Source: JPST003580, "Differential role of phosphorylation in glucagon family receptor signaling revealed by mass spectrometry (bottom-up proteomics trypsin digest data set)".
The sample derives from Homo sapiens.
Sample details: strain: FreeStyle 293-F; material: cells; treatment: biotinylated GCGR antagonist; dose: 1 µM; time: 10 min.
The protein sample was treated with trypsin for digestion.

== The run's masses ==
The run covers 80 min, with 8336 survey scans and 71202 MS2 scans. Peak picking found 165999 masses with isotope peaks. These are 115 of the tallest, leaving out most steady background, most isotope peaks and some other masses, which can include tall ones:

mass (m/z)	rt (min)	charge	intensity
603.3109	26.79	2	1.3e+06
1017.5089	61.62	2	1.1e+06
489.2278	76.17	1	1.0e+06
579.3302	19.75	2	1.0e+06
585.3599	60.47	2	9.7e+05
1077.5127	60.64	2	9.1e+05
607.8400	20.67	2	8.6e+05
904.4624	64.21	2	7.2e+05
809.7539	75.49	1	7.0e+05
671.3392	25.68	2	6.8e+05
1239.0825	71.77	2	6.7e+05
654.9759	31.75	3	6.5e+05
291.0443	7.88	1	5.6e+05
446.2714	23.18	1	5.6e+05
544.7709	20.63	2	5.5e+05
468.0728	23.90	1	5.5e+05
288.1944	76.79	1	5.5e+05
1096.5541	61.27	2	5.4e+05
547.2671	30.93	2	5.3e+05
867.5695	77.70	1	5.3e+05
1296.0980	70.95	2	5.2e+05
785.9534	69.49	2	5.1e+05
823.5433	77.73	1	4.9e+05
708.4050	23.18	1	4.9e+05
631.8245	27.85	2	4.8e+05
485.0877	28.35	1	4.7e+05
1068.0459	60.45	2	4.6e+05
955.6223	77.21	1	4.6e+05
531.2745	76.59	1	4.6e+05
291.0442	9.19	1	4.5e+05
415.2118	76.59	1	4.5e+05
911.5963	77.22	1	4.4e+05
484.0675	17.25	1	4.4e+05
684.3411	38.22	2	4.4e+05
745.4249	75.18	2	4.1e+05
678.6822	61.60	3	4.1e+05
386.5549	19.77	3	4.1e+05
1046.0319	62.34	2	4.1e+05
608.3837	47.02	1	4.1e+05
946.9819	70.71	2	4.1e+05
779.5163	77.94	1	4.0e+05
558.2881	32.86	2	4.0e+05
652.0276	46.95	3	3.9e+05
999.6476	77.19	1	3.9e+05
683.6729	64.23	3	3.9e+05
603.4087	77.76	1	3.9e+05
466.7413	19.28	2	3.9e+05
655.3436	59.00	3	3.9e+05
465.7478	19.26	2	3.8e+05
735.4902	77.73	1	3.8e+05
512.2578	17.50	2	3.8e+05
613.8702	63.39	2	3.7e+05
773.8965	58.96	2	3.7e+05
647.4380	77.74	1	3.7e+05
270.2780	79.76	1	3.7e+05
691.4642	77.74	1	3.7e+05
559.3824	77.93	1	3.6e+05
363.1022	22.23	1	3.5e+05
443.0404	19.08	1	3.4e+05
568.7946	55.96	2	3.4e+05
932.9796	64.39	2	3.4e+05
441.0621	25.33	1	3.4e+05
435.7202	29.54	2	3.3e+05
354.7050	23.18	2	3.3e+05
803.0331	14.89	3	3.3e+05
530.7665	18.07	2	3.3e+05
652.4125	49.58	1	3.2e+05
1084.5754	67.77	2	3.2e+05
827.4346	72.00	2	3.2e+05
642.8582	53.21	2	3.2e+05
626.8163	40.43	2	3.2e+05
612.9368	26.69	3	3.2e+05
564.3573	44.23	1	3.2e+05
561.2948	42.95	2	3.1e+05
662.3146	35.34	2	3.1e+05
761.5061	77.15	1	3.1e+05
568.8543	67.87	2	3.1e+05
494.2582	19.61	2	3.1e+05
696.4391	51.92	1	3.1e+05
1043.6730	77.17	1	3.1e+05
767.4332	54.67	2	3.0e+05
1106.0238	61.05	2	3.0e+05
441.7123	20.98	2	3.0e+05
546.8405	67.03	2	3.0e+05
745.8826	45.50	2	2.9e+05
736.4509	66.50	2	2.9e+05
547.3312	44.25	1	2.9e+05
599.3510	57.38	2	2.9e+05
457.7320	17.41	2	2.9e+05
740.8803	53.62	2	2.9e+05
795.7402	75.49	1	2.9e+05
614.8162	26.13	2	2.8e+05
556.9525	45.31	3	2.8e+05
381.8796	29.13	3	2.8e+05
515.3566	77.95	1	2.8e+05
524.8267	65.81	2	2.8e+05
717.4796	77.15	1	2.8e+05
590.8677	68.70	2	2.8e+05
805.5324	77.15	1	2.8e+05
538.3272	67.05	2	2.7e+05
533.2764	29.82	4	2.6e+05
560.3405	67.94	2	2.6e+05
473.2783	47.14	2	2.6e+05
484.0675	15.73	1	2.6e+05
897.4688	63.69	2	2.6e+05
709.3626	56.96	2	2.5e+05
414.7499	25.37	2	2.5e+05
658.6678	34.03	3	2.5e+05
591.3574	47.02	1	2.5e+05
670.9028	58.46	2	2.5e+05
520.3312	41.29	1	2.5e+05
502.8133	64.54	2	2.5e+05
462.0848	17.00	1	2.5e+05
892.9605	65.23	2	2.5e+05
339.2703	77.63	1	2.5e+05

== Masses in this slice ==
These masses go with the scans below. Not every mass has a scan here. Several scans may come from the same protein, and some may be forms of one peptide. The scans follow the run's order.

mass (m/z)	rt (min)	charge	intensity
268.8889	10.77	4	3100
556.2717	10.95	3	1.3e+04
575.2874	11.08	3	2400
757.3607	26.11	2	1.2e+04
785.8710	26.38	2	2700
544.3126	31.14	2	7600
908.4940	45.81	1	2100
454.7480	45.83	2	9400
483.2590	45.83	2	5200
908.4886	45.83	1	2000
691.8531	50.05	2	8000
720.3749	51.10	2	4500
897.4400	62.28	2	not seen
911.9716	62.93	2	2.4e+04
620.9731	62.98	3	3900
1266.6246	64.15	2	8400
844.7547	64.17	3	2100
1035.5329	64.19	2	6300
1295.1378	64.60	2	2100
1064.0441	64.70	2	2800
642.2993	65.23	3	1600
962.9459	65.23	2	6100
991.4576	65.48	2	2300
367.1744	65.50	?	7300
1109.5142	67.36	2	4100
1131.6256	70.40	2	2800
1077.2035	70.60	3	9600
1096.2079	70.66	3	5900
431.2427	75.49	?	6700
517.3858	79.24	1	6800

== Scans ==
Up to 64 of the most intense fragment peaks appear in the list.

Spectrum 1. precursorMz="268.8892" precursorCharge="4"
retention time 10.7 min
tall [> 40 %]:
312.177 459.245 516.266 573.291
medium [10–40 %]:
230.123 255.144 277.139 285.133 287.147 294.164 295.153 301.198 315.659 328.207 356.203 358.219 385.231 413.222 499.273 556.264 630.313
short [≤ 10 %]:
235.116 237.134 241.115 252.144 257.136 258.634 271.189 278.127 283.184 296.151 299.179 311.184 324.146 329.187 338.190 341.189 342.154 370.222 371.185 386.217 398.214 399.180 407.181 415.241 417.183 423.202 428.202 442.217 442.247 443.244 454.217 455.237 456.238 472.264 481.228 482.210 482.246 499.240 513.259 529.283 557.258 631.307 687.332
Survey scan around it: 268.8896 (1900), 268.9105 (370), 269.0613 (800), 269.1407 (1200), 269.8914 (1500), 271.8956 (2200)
Plausible peptides:
1. KTEVDTSHR | 0.55
2. something unlisted | 0.45
Annotation: b5 2+ 287.147, y2-NH3 295.153, y2 312.177, y4-H2O 482.246, b5-NH3 556.264, b5 573.291

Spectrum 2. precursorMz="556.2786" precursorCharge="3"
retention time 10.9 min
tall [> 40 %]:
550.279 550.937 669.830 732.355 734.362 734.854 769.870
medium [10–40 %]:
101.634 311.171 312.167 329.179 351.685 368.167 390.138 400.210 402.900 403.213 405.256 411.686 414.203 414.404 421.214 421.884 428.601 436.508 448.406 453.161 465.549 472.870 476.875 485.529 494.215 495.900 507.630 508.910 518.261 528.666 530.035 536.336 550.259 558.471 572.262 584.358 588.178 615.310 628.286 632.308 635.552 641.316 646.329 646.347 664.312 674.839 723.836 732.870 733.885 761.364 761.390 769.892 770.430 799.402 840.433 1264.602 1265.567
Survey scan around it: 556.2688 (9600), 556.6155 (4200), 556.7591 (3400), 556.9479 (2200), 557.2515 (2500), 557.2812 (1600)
Plausible peptides:
1. KAEGGGGGGRPGAPAAGDGK | 0.99
Annotation: b3-H2O 311.171, b3 329.179, b10 2+ 414.203, y6 518.261, prec-H2O 3+ 550.279, y7 615.310, y16-H2O 2+ 632.308, y16 2+ 641.316, b16 2+ 646.329, y17 2+ 669.830, b17 2+ 674.839, b18-NH3 2+ 723.836, b18 2+ 732.355, y18 2+ 734.362, y19-NH3 2+ 761.364, y19 2+ 769.870, y10 840.433, y16-NH3 1264.602

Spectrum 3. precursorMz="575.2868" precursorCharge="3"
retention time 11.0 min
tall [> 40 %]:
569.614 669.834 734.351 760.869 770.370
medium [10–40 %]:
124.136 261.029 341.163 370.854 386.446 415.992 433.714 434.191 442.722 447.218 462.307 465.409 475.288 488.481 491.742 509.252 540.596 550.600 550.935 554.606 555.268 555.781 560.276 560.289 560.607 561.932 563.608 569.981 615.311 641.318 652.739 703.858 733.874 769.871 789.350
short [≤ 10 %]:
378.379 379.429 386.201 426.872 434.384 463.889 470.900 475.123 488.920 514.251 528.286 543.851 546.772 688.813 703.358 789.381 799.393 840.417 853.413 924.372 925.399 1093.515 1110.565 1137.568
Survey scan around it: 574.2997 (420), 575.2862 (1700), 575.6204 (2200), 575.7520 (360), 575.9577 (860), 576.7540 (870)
Against scan 2, the neutral mass is about 57.02 Da heavier. Recurring here: that scan's y7, y10, y16 2+, y17 2+, y18 2+ and y19 2+. Shifted by that mass, divided by the ion's charge: that scan's b3 to 386.201, b10 2+ to 442.722, b17 2+ to 703.358, b18 2+ to 760.869.
Plausible peptides:
1. (+57.02)-KAEGGGGGGRPGAPAAGDGK | 0.80
2. K(+57.02)AEGGGGGGRPGAPAAGDGK | 0.10
Annotation under the best match: b3 386.201, b10-H2O 2+ 433.714, b10 2+ 442.722, y5 447.218, b13-NH3 2+ 546.772, b13 2+ 555.268, y13 2+ 555.781, prec-NH3 3+ 569.614, y7 615.311, y16 2+ 641.318, y17 2+ 669.834, b17 2+ 703.358, y18 2+ 734.351, b18 2+ 760.869, y19 2+ 769.871, b19 2+ 789.381, y10 840.417, y13 1110.565

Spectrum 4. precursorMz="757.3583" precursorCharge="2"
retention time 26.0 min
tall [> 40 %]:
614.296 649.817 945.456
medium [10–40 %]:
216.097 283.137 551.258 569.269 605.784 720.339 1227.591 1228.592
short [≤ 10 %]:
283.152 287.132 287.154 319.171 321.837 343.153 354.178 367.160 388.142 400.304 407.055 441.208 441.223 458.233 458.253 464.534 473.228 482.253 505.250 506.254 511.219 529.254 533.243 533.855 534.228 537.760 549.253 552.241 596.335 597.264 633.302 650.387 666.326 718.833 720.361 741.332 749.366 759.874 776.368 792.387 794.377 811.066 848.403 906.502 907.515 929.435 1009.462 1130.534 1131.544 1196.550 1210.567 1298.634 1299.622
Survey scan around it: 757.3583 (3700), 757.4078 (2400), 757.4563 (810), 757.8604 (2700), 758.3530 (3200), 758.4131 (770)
Plausible peptides:
1. SQAPGQPGASQWGSR | 0.99
Annotation: b2 216.097, PGQ internal 283.137, b3 287.132, y3 319.171, QAPG internal 354.178, b4-NH3 367.160, b5 441.208, y9 2+ 473.228, y4 505.250, b6-H2O 551.258, b6-NH3 552.241, b6 569.269, y12-NH3 2+ 605.784, y12 2+ 614.296, y5 633.302, y13 2+ 649.817, b7 666.326, y6 720.339, b9-H2O 776.368, b9 794.377, y8 848.403, y9 945.456, b11 1009.462, y11 1130.534, y11 isotope 1131.544, y12-NH3 1210.567, y12 1227.591, y12 isotope 1228.592, y13 1298.634

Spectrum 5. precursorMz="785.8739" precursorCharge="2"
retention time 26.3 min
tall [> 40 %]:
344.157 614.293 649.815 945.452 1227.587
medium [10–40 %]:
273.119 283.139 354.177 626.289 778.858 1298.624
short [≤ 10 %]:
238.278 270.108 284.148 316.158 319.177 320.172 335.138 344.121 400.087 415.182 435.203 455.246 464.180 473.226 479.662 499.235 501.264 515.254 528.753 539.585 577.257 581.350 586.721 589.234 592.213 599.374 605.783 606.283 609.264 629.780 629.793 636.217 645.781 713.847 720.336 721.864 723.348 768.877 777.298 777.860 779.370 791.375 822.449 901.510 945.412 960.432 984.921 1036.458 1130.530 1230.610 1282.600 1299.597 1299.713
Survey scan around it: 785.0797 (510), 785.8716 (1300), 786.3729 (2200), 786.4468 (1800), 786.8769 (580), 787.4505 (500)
Compared with scan 4, this peptide measures about 57.03 Da heavier. Shared peaks include scan 4's y6, y9, y9 2+, y11, y12, y12 2+, y13 and y13 2+. Moved by the same mass: scan 4's b3 to 344.157, b6 to 626.289, b7 to 723.348.
Plausible peptides:
1. (+57.02)-SQAPGQPGASQWGSR | 0.70
2. something unlisted | 0.30
Annotation: b2 273.119, PGQ internal 283.139, a3 316.158, y3 319.177, b3 344.157, QAPG internal 354.177, y9 2+ 473.226, y10-NH3 2+ 528.753, y12-NH3 2+ 605.783, b6-NH3 609.264, y12 2+ 614.293, b6 626.289, y13 2+ 649.815, y14 2+ 713.847, y6 720.336, b7 723.348, y7 791.375, y9 945.452, y11 1130.530, y12 1227.587, y13 1298.624

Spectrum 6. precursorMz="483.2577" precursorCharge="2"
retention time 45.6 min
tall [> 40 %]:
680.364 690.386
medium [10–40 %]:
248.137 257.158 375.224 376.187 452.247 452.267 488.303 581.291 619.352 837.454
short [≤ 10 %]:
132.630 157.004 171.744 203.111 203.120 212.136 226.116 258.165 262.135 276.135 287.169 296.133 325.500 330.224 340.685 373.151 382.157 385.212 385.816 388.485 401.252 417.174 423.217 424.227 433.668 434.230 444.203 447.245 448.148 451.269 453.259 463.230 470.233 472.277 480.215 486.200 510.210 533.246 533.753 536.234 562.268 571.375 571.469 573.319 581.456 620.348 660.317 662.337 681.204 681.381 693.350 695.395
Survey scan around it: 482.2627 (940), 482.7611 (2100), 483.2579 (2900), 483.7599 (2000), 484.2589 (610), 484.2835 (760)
Plausible peptides:
1. (+57.02)-AFAMIIDK | 0.85
2. something unlisted | 0.15
Annotation: a2 248.137, y2 262.135, b2 276.135, y3 375.224, y4 488.303, y5 619.352, y6 690.386, y7 837.454

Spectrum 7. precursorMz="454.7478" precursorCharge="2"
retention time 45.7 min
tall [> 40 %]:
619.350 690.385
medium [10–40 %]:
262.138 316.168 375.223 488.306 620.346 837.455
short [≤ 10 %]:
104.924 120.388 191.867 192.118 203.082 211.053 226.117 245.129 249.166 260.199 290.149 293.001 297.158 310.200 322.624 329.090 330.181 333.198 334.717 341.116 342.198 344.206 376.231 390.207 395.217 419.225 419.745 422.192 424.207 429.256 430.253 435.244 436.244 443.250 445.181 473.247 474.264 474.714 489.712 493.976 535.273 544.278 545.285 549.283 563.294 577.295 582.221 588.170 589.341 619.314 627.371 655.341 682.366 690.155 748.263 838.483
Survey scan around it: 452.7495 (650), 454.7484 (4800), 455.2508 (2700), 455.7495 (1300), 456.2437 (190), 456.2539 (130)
Compared with scan 6, the neutral mass is about 57.02 Da lighter. Recurring here: that scan's y2, y3, y4, y5, y6 and y7.
Plausible peptides:
1. AFAMIIDK | 0.99
Annotation: AM internal 203.082, MI internal 245.129, y2 262.138, b3 290.149, AMI internal 316.168, y3 375.223, y7 2+ 419.225, y4 488.306, y5 619.350, y6 690.385, y7 837.455

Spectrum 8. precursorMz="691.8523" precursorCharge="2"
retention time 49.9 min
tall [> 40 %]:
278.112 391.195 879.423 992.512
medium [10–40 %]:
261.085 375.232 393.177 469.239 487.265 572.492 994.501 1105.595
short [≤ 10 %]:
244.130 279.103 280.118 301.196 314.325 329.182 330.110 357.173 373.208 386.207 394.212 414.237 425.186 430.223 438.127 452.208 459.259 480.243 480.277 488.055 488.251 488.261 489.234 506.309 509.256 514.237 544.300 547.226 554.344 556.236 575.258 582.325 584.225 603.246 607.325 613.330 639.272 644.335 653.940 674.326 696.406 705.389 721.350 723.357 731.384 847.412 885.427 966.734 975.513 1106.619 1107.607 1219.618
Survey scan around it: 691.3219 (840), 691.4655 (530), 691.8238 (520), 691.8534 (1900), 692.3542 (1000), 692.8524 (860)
Plausible peptides:
1. YNILGTNTIMDK | 0.99
Annotation: y2-H2O 244.130, b2-NH3 261.085, b2 278.112, NTI internal 329.182, b3 391.195, y3 393.177, y4-H2O 488.251, y4-NH3 489.234, y10-H2O 2+ 544.300, b6-H2O 644.335, y6 721.350, y8 879.423, y9 992.512, y10 1105.595, y11 1219.618

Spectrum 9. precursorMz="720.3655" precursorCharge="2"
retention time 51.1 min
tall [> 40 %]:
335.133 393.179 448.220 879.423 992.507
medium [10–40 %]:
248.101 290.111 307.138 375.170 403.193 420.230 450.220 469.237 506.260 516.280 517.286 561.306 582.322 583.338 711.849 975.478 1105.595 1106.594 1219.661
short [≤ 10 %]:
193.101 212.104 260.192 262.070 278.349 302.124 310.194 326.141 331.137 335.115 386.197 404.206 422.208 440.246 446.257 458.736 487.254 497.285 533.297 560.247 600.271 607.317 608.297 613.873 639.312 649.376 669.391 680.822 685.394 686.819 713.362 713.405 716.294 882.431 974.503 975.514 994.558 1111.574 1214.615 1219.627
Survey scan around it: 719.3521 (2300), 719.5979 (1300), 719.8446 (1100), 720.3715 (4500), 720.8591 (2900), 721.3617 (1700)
Relative to scan 8, the neutral mass is about 57.03 Da heavier. The peaks in common include that scan's y3, y8, y9, y10 and y11. Moved by the same mass: that scan's b2 to 335.133, b3 to 448.220.
Plausible peptides:
1. (+57.02)-YNILGTNTIMDK | 0.90
Annotation: a2 307.138, b2 335.133, y3-H2O 375.170, y3 393.179, y7-NH3 2+ 403.193, a3 420.230, b3 448.220, y4 506.260, b4 561.306, y5 607.317, prec-NH3 2+ 711.849, y8 879.423, y9-H2O 974.503, y9-NH3 975.478, y9-H2O isotope 975.514, y9 992.507, y10 1105.595, y10 isotope 1106.594, y11 1219.627

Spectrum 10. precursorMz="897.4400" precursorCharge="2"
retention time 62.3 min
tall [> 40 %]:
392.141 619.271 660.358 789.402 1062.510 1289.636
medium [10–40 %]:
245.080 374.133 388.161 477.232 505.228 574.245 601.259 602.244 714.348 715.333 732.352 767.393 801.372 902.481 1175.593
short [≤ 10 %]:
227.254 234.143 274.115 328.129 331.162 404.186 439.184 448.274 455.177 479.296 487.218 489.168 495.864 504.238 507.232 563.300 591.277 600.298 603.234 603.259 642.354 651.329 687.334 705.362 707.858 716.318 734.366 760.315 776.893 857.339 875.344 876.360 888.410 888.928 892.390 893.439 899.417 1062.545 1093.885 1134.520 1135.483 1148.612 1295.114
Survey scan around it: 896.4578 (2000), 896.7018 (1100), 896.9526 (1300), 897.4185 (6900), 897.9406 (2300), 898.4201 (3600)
Plausible peptides:
1. EDFLNIC(+57.02)IEPDTISK | 0.99
Annotation: y2 234.143, b2 245.080, b3-H2O 374.133, NIC(+57.02) internal 388.161, b3 392.141, y4 448.274, a4 477.232, b4-H2O 487.218, b4 505.228, y5 563.300, a5 591.277, b5-H2O 601.259, b5-NH3 602.244, b5 619.271, y6-H2O 642.354, y6 660.358, b6-H2O 714.348, b6-NH3 715.333, b6 732.352, y7 789.402, b7-NH3 875.344, prec-NH3 2+ 888.928, b7 892.390, y8 902.481, y9 1062.510, b9 1134.520, y10 1175.593, y11 1289.636

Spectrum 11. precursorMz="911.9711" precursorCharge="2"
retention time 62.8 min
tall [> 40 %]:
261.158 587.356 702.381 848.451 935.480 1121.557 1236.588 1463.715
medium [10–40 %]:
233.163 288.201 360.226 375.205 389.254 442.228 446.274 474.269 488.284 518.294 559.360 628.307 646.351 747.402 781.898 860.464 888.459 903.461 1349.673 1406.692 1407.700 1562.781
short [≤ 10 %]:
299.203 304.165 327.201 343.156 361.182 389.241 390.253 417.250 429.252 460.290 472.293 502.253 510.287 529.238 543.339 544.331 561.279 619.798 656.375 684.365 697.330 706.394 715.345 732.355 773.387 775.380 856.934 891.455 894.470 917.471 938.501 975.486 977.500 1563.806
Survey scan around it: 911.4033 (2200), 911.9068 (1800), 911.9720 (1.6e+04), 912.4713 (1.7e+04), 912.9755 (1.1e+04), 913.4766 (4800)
Plausible peptides:
1. LFVGGLDWSTTQETLR | 0.99
Annotation: a2 233.163, b2 261.158, y2 288.201, FVG internal 304.165, VGGL internal 327.201, b3 360.226, y3 389.254, b4 417.250, a5 446.274, b5 474.269, y4 518.294, a6 559.360, y9 2+ 561.279, b6 587.356, y5 646.351, b7-H2O 684.365, b7 702.381, y13 2+ 732.355, y6 747.402, y14-NH3 2+ 773.387, y14 2+ 781.898, y7 848.451, a8 860.464, b8 888.459, prec-NH3 2+ 903.461, y8-H2O 917.471, y8 935.480, b9 975.486, y9 1121.557, y10 1236.588, y11 1349.673, y12 1406.692, y12 isotope 1407.700, y13 1463.715, y14 1562.781

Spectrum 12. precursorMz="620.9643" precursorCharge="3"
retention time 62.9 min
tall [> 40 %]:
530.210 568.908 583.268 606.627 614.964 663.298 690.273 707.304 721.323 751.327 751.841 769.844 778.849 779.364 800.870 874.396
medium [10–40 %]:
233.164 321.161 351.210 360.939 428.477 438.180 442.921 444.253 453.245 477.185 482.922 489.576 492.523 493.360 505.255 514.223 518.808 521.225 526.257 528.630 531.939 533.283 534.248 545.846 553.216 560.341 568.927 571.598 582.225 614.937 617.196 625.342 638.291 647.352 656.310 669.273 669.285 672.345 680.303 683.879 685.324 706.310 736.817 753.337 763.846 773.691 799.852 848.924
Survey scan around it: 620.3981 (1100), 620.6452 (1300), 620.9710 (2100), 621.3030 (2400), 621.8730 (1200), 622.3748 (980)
Plausible peptides:
1. LFVGGLDWSTTQETLR and a calcium ion in place of two protons (+37.947 Da), position not fixed by the fragments | 0.35
2. IFTEDRFAQDSEM(+15.99)KK | 0.15
3. something unlisted | 0.50
Annotation under the best match: a2 233.164, y14 3+ 534.248, y15 3+ 583.268, prec-H2O 3+ 614.964, y13 2+ 751.327, y14 2+ 800.870, y15 2+ 874.396

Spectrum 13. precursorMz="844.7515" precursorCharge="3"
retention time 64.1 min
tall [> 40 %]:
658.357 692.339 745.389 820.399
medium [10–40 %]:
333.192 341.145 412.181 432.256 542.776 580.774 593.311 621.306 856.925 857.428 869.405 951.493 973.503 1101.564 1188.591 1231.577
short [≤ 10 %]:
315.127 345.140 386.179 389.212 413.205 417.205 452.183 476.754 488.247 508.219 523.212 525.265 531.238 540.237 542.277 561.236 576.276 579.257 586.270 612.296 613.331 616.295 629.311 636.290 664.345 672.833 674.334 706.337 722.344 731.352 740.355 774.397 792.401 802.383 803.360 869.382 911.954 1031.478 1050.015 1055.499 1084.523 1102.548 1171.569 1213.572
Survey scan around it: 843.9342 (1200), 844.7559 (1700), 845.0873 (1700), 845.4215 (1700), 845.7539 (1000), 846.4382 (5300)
Plausible peptides:
1. LASYWAQPQDALSQEVSPEVWK | 0.99
Annotation: y2 333.192, PQD internal 341.145, SQE internal 345.140, WAQ internal 386.179, PQDA internal 412.181, EVSP internal 413.205, y3 432.256, ASYW internal 508.219, PQDAL internal 525.265, y9-H2O 2+ 542.277, y9-NH3 2+ 542.776, a5 593.311, PQDALS internal 612.296, b5 621.306, y5 658.357, a6 664.345, b6-H2O 674.334, b6 692.339, y6 745.389, a7 792.401, b7-H2O 802.383, b7-NH3 803.360, b7 820.399, y15 2+ 856.925, y15 2+ isotope 857.428, y16-H2O 2+ 911.954, y8 973.503, y9-NH3 1084.523, y9 1101.564, y10-NH3 1171.569, y10 1188.591, b11-H2O 1213.572, b11 1231.577

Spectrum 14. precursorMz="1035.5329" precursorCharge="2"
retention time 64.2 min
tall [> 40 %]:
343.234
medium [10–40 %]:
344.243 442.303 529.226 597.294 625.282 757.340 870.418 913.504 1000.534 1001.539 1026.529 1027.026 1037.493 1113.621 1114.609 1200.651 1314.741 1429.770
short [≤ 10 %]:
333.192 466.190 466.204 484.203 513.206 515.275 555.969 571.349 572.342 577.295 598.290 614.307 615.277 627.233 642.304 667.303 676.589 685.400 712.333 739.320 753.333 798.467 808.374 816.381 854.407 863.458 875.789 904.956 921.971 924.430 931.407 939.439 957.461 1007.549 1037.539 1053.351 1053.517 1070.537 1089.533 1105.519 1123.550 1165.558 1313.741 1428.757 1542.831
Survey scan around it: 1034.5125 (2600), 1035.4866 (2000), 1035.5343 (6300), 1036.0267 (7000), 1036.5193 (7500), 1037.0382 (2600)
Plausible peptides:
1. LDGNELDLSLSDLNEVPVK | 0.99
Annotation: y3 343.234, y4 442.303, b5 529.226, y5 571.349, b6-NH3 625.282, b6 642.304, y6 685.400, b7-H2O 739.320, b7 757.340, y7 798.467, b8 870.418, y8 913.504, b9-H2O 939.439, b9 957.461, y9 1000.534, y9 isotope 1001.539, prec-H2O 2+ 1026.529, prec-NH3 2+ 1027.026, b10-NH3 1053.517, b10 1070.537, y10 1113.621, y11 1200.651, y12 1313.741, y13 1428.757, y13 isotope 1429.770

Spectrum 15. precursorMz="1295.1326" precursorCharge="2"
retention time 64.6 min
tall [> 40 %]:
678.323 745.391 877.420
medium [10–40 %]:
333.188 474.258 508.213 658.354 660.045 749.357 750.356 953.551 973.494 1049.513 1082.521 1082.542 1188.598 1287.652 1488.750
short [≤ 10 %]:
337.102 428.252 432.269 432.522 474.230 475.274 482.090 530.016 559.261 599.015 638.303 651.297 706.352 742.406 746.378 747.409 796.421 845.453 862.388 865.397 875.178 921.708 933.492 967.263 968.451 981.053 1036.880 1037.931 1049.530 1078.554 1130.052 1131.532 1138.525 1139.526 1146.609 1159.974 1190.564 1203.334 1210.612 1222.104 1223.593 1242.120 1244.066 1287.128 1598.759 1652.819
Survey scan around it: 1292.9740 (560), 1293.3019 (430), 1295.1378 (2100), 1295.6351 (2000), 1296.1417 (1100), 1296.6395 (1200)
Plausible peptides:
1. (+57.02)-LASYWAQPQDALSQEVSPEVWK | 0.40
2. something unlisted | 0.60
Annotation: y2 333.188, y3 432.269, b4-H2O 474.230, y5 658.354, b5 678.323, y6 745.391, b6 749.357, b7 877.420, y8 973.494, y18 2+ 1049.513, y10 1188.598, b14-H2O 1598.759

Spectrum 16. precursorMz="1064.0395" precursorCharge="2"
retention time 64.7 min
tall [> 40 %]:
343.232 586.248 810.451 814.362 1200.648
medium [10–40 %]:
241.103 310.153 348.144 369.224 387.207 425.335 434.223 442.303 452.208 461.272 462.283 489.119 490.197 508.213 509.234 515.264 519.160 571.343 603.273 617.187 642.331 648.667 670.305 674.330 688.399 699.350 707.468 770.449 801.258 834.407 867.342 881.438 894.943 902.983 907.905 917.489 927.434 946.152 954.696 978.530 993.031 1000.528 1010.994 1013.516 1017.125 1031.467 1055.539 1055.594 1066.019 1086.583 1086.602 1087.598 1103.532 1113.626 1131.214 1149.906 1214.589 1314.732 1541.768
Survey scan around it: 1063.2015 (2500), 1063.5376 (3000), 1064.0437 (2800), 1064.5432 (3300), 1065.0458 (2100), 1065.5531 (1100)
Relative to scan 14, this peptide measures about 57.01 Da heavier. Shared peaks include scan 14's y3, y4, y5, y9, y10 and y11. Shifted by that mass: scan 14's b5 to 586.248, b7 to 814.362, b8 to 927.434.
Plausible peptides:
1. (+57.02)-LDGNELDLSLSDLNEVPVK | 0.75
2. something unlisted | 0.25
Annotation: y3 343.232, y4 442.303, y5 571.343, b5 586.248, b7 814.362, b8 927.434, y9 1000.528, prec-NH3 2+ 1055.539, y10 1113.626, y11 1200.648, b11 1214.589

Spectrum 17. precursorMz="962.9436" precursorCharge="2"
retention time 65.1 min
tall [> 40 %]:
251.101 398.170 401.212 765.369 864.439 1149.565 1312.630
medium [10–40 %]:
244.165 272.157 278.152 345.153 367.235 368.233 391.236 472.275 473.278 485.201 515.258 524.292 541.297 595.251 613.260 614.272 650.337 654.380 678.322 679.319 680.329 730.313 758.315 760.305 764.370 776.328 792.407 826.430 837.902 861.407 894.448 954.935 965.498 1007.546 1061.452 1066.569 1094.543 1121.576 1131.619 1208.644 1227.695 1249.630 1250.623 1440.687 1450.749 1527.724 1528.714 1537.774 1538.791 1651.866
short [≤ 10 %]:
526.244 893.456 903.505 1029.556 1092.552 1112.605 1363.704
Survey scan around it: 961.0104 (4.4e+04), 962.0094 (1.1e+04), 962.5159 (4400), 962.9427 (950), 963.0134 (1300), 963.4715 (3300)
Plausible peptides:
1. SYFSQYGEVVDC(+57.02)VIMK | 0.99
Annotation: b2 251.101, y2 278.152, y3 391.236, b3 398.170, y4-NH3 473.278, b4 485.201, b5-H2O 595.251, b5 613.260, y5 650.337, b6-H2O 758.315, y13 2+ 764.370, y6 765.369, b6 776.328, y14 2+ 837.902, y7 864.439, b9 1061.452, y9 1092.552, y10 1149.565, y11 1312.630, y12 1440.687, y13 1527.724

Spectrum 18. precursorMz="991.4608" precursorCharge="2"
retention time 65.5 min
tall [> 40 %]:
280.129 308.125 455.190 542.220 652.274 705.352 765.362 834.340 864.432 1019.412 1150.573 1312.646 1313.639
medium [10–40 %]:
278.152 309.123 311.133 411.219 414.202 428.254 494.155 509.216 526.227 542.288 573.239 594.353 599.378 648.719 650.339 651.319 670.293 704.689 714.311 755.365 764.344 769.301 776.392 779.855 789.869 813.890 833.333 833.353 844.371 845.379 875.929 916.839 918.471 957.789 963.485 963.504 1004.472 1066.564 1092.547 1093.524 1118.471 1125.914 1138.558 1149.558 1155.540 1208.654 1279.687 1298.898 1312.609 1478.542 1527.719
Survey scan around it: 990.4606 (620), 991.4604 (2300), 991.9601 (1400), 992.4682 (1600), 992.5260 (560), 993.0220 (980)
Relative to scan 17, this peptide measures about 57.03 Da heavier. Shared peaks include scan 17's y2, y5, y6, y7, y9, y10, y11 and y13. Shifted by that mass: that scan's b5 to 670.293, b6 to 833.353, b9 to 1118.471.
Plausible peptides:
1. (+57.02)-SYFSQYGEVVDC(+57.02)VIMK | 0.75
2. something unlisted | 0.25
Annotation: y2 278.152, a2 280.129, b2 308.125, b3 455.190, YFSQ internal 526.227, b4 542.220, y5 650.339, b5-H2O 652.274, b5 670.293, y13-H2O 2+ 755.365, y6 765.362, b6 833.353, y7 864.432, y8 963.504, b8 1019.412, y9 1092.547, b9 1118.471, y10 1149.558, y11 1312.646, y11 isotope 1313.639, y13 1527.719

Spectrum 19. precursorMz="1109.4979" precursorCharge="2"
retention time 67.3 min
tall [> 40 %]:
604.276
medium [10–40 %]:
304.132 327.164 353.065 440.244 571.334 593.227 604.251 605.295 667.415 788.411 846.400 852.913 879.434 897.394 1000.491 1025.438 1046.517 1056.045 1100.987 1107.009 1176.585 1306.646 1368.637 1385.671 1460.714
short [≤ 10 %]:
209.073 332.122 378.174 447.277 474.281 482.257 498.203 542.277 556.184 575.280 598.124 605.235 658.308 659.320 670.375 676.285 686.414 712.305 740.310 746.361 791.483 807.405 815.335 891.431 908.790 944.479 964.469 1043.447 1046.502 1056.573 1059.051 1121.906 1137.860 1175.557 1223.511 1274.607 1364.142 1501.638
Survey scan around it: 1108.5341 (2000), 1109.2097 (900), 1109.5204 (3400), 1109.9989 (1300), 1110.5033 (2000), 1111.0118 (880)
Plausible peptides:
1. (+57.02)-EYFGGFGEVESIELPMDNK | 0.30
2. something unlisted | 0.70
Annotation: b2-H2O 332.122, b5-H2O 593.227, y5 604.276, b6-H2O 740.310, b7 815.335, y7 846.400, b9-H2O 1025.438, b9 1043.447, y9 1046.517, prec-NH3 2+ 1100.987, y10 1175.557, y12-H2O 1385.671, b13 1501.638

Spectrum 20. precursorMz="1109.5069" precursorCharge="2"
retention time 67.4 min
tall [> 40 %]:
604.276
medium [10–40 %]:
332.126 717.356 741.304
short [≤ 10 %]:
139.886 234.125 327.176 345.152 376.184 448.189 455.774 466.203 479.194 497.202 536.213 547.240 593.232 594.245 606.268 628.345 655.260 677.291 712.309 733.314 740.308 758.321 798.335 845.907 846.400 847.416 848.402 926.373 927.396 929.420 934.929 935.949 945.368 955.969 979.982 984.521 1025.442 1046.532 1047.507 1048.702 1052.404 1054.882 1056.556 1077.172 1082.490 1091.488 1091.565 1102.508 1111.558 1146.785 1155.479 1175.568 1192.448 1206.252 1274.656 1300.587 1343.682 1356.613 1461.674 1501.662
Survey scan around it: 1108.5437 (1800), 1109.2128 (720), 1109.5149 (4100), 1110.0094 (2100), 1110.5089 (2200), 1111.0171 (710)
Plausible peptides:
1. (+57.02)-EYFGGFGEVESIELPMDNK | 0.30
2. E(+57.02)YFGGFGEVESIELPMDNK | 0.25
3. something unlisted | 0.45
Annotation under the best match: b2-H2O 332.126, y3 376.184, b3-H2O 479.194, b3 497.202, b4-H2O 536.213, b5-H2O 593.232, y5 604.276, y6 717.356, b6-H2O 740.308, b6 758.321, y7 846.400, b8-H2O 926.373, y17 2+ 934.929, b9-H2O 1025.442, y9 1046.532, y10 1175.568, b13 1501.662

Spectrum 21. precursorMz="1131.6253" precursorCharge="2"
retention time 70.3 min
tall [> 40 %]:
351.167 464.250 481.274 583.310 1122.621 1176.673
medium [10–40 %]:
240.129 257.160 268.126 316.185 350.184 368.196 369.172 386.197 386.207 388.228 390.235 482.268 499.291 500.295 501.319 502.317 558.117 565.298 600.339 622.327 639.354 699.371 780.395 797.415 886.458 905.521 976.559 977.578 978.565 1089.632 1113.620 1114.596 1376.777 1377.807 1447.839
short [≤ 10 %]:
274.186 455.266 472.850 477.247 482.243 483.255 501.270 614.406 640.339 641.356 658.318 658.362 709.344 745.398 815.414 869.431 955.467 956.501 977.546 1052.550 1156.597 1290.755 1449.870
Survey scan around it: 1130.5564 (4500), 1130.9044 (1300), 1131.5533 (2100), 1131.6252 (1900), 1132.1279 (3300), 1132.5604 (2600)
Plausible peptides:
1. (+57.02)-QVTITGSAASISLAQYLINVR | 0.70
2. something unlisted | 0.30
Annotation: a2 257.160, b2-NH3 268.126, y2 274.186, TIT internal 316.185, b3-H2O 368.196, b3-NH3 369.172, b3 386.207, y3 388.228, b4-H2O 481.274, b4-NH3 482.268, b4 499.291, y4 501.319, b5-NH3 583.310, b5 600.339, y5 614.406, b6-H2O 639.354, b6-NH3 640.339, b8-H2O 797.415, b8 815.414, b9-NH3 869.431, b9 886.458, y7 905.521, b10-H2O 955.467, y8 976.559, y9 1089.632, prec-H2O 2+ 1122.621, b12-NH3 1156.597, y10 1176.673, y12 1376.777, y13 1447.839

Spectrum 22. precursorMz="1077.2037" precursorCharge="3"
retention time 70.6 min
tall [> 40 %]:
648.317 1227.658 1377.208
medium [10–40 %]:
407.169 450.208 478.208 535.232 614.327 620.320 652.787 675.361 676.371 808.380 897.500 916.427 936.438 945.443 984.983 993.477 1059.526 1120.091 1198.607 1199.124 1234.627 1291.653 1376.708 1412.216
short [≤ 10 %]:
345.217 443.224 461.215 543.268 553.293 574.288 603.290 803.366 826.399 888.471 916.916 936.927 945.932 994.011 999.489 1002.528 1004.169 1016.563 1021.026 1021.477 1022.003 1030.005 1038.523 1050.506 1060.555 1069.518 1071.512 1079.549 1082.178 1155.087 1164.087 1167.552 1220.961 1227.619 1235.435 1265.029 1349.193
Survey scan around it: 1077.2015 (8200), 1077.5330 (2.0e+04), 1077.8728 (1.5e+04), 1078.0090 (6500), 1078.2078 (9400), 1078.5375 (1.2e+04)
Plausible peptides:
1. GYWAGLDASAQTTSHELTIPNDLIGC(+57.02)IIGR | 0.90
Annotation: b3 407.169, b4 478.208, b5 535.232, y11 2+ 614.327, a6 620.320, b6 648.317, y6 675.361, b18-H2O 2+ 936.438, b18-NH3 2+ 936.927, b18 2+ 945.443, b19-NH3 2+ 993.477, y9 1016.563, b20 2+ 1050.506, prec-NH3 3+ 1071.512, y21 2+ 1155.087, y22 2+ 1198.607, y11 1227.658, y24 2+ 1291.653, y26 2+ 1376.708, y27 2+ 1412.216

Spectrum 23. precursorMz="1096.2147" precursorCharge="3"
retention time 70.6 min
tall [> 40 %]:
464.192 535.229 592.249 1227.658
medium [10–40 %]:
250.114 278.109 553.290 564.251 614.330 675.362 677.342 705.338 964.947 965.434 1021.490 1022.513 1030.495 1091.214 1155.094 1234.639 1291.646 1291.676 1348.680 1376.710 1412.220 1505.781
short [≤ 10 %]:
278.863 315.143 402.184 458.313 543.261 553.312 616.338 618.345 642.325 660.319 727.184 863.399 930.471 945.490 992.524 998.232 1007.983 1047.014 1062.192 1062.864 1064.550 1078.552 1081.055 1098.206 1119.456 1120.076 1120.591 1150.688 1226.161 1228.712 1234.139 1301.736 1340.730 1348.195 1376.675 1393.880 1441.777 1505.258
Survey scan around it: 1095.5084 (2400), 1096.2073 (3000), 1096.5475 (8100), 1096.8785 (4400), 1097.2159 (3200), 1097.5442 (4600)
Plausible peptides:
1. (+57.02)-GYWAGLDASAQTTSHELTIPNDLIGC(+57.02)IIGR | 0.40
2. something unlisted | 0.60
Annotation: a2 250.114, b2 278.109, y4 458.313, b3 464.192, b4 535.229, b5 592.249, y11 2+ 614.330, y5 618.345, y6 675.362, a6 677.342, b6 705.338, y17-H2O 2+ 945.490, b18-H2O 2+ 964.947, b18-NH3 2+ 965.434, b19-H2O 2+ 1021.490, b19 2+ 1030.495, y21 2+ 1155.094, y11 1227.658, y23 2+ 1234.139, y24 2+ 1291.646, y12 1340.730, y25 2+ 1348.195, y26 2+ 1376.710, y27 2+ 1412.220, y13 1441.777, y28 2+ 1505.258

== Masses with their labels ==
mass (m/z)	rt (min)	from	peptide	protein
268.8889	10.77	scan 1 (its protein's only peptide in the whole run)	KTEVDTSHR (uncertain)	TTC21B, if the peptide is right (rests on one peptide)
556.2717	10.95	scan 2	KAEGGGGGGRPGAPAAGDGK	HNRNPU
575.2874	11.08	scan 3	(+57.02)-KAEGGGGGGRPGAPAAGDGK (site uncertain)	HNRNPU
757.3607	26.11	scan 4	SQAPGQPGASQWGSR	DAZAP1
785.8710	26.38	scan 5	(+57.02)-SQAPGQPGASQWGSR (uncertain)	DAZAP1, if the peptide is right
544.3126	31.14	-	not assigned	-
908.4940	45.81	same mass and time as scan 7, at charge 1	AFAMIIDK	PCBP2 (or a close relative)
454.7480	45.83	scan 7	AFAMIIDK	PCBP2 (or a close relative)
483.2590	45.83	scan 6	(+57.02)-AFAMIIDK	PCBP2 (or a close relative)
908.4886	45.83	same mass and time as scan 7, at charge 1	AFAMIIDK	PCBP2 (or a close relative)
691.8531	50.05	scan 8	YNILGTNTIMDK	HNRNPU
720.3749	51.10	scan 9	(+57.02)-YNILGTNTIMDK	HNRNPU
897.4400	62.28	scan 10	EDFLNIC(+57.02)IEPDTISK	AGK
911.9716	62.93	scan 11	LFVGGLDWSTTQETLR	DAZAP1
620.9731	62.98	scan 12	LFVGGLDWSTTQETLR + a calcium ion in place of two protons (+37.947 Da) (site open) (only a guess)	DAZAP1, if the peptide is right
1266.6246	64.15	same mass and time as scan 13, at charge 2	LASYWAQPQDALSQEVSPEVWK	AGK
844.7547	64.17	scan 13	LASYWAQPQDALSQEVSPEVWK	AGK
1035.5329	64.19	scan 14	LDGNELDLSLSDLNEVPVK	LRRC59
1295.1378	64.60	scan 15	(+57.02)-LASYWAQPQDALSQEVSPEVWK (only a guess)	AGK, if the peptide is right
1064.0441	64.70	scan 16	(+57.02)-LDGNELDLSLSDLNEVPVK (uncertain)	LRRC59, if the peptide is right
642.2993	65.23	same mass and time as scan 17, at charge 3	SYFSQYGEVVDC(+57.02)VIMK	DAZAP1
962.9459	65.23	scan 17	SYFSQYGEVVDC(+57.02)VIMK	DAZAP1
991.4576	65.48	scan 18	(+57.02)-SYFSQYGEVVDC(+57.02)VIMK (uncertain)	DAZAP1, if the peptide is right
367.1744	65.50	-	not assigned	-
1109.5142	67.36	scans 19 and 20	(+57.02)-EYFGGFGEVESIELPMDNK (only a guess)	HNRNPD, if the peptide is right
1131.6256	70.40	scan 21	(+57.02)-QVTITGSAASISLAQYLINVR (uncertain)	PCBP2, if the peptide is right
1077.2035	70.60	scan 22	GYWAGLDASAQTTSHELTIPNDLIGC(+57.02)IIGR	a variant or close relative of PCBP2
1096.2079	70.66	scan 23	(+57.02)-GYWAGLDASAQTTSHELTIPNDLIGC(+57.02)IIGR (only a guess)	a variant or close relative of PCBP2, if the peptide is right
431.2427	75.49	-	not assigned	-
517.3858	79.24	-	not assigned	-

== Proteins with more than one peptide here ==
- Scans 2, 3, 8 and 9: 2 peptides of Heterogeneous nuclear ribonucleoprotein U (HNRNPU, Q00839). These scans cover residues 215-234 and 525-536 of its 825 residues.
- Scans 4, 11 and 17: 3 peptides of DAZ-associated protein 1 (DAZAP1, Q96EP5). These scans cover residues 12-43 and 195-209 of its 407 residues. Scans 5, 12 and 18 may belong here too.
- Scans 6, 7 and 22: 2 peptides of Poly(rC)-binding protein 2 (PCBP2, Q15366) or of its close relatives. Scans 21 and 23 may belong here too.
- Scans 10 and 13: 2 peptides of Acylglycerol kinase, mitochondrial (AGK, Q53H12). These scans cover residues 283-304 and 328-342 of its 422 residues. Scan 15 may belong here too.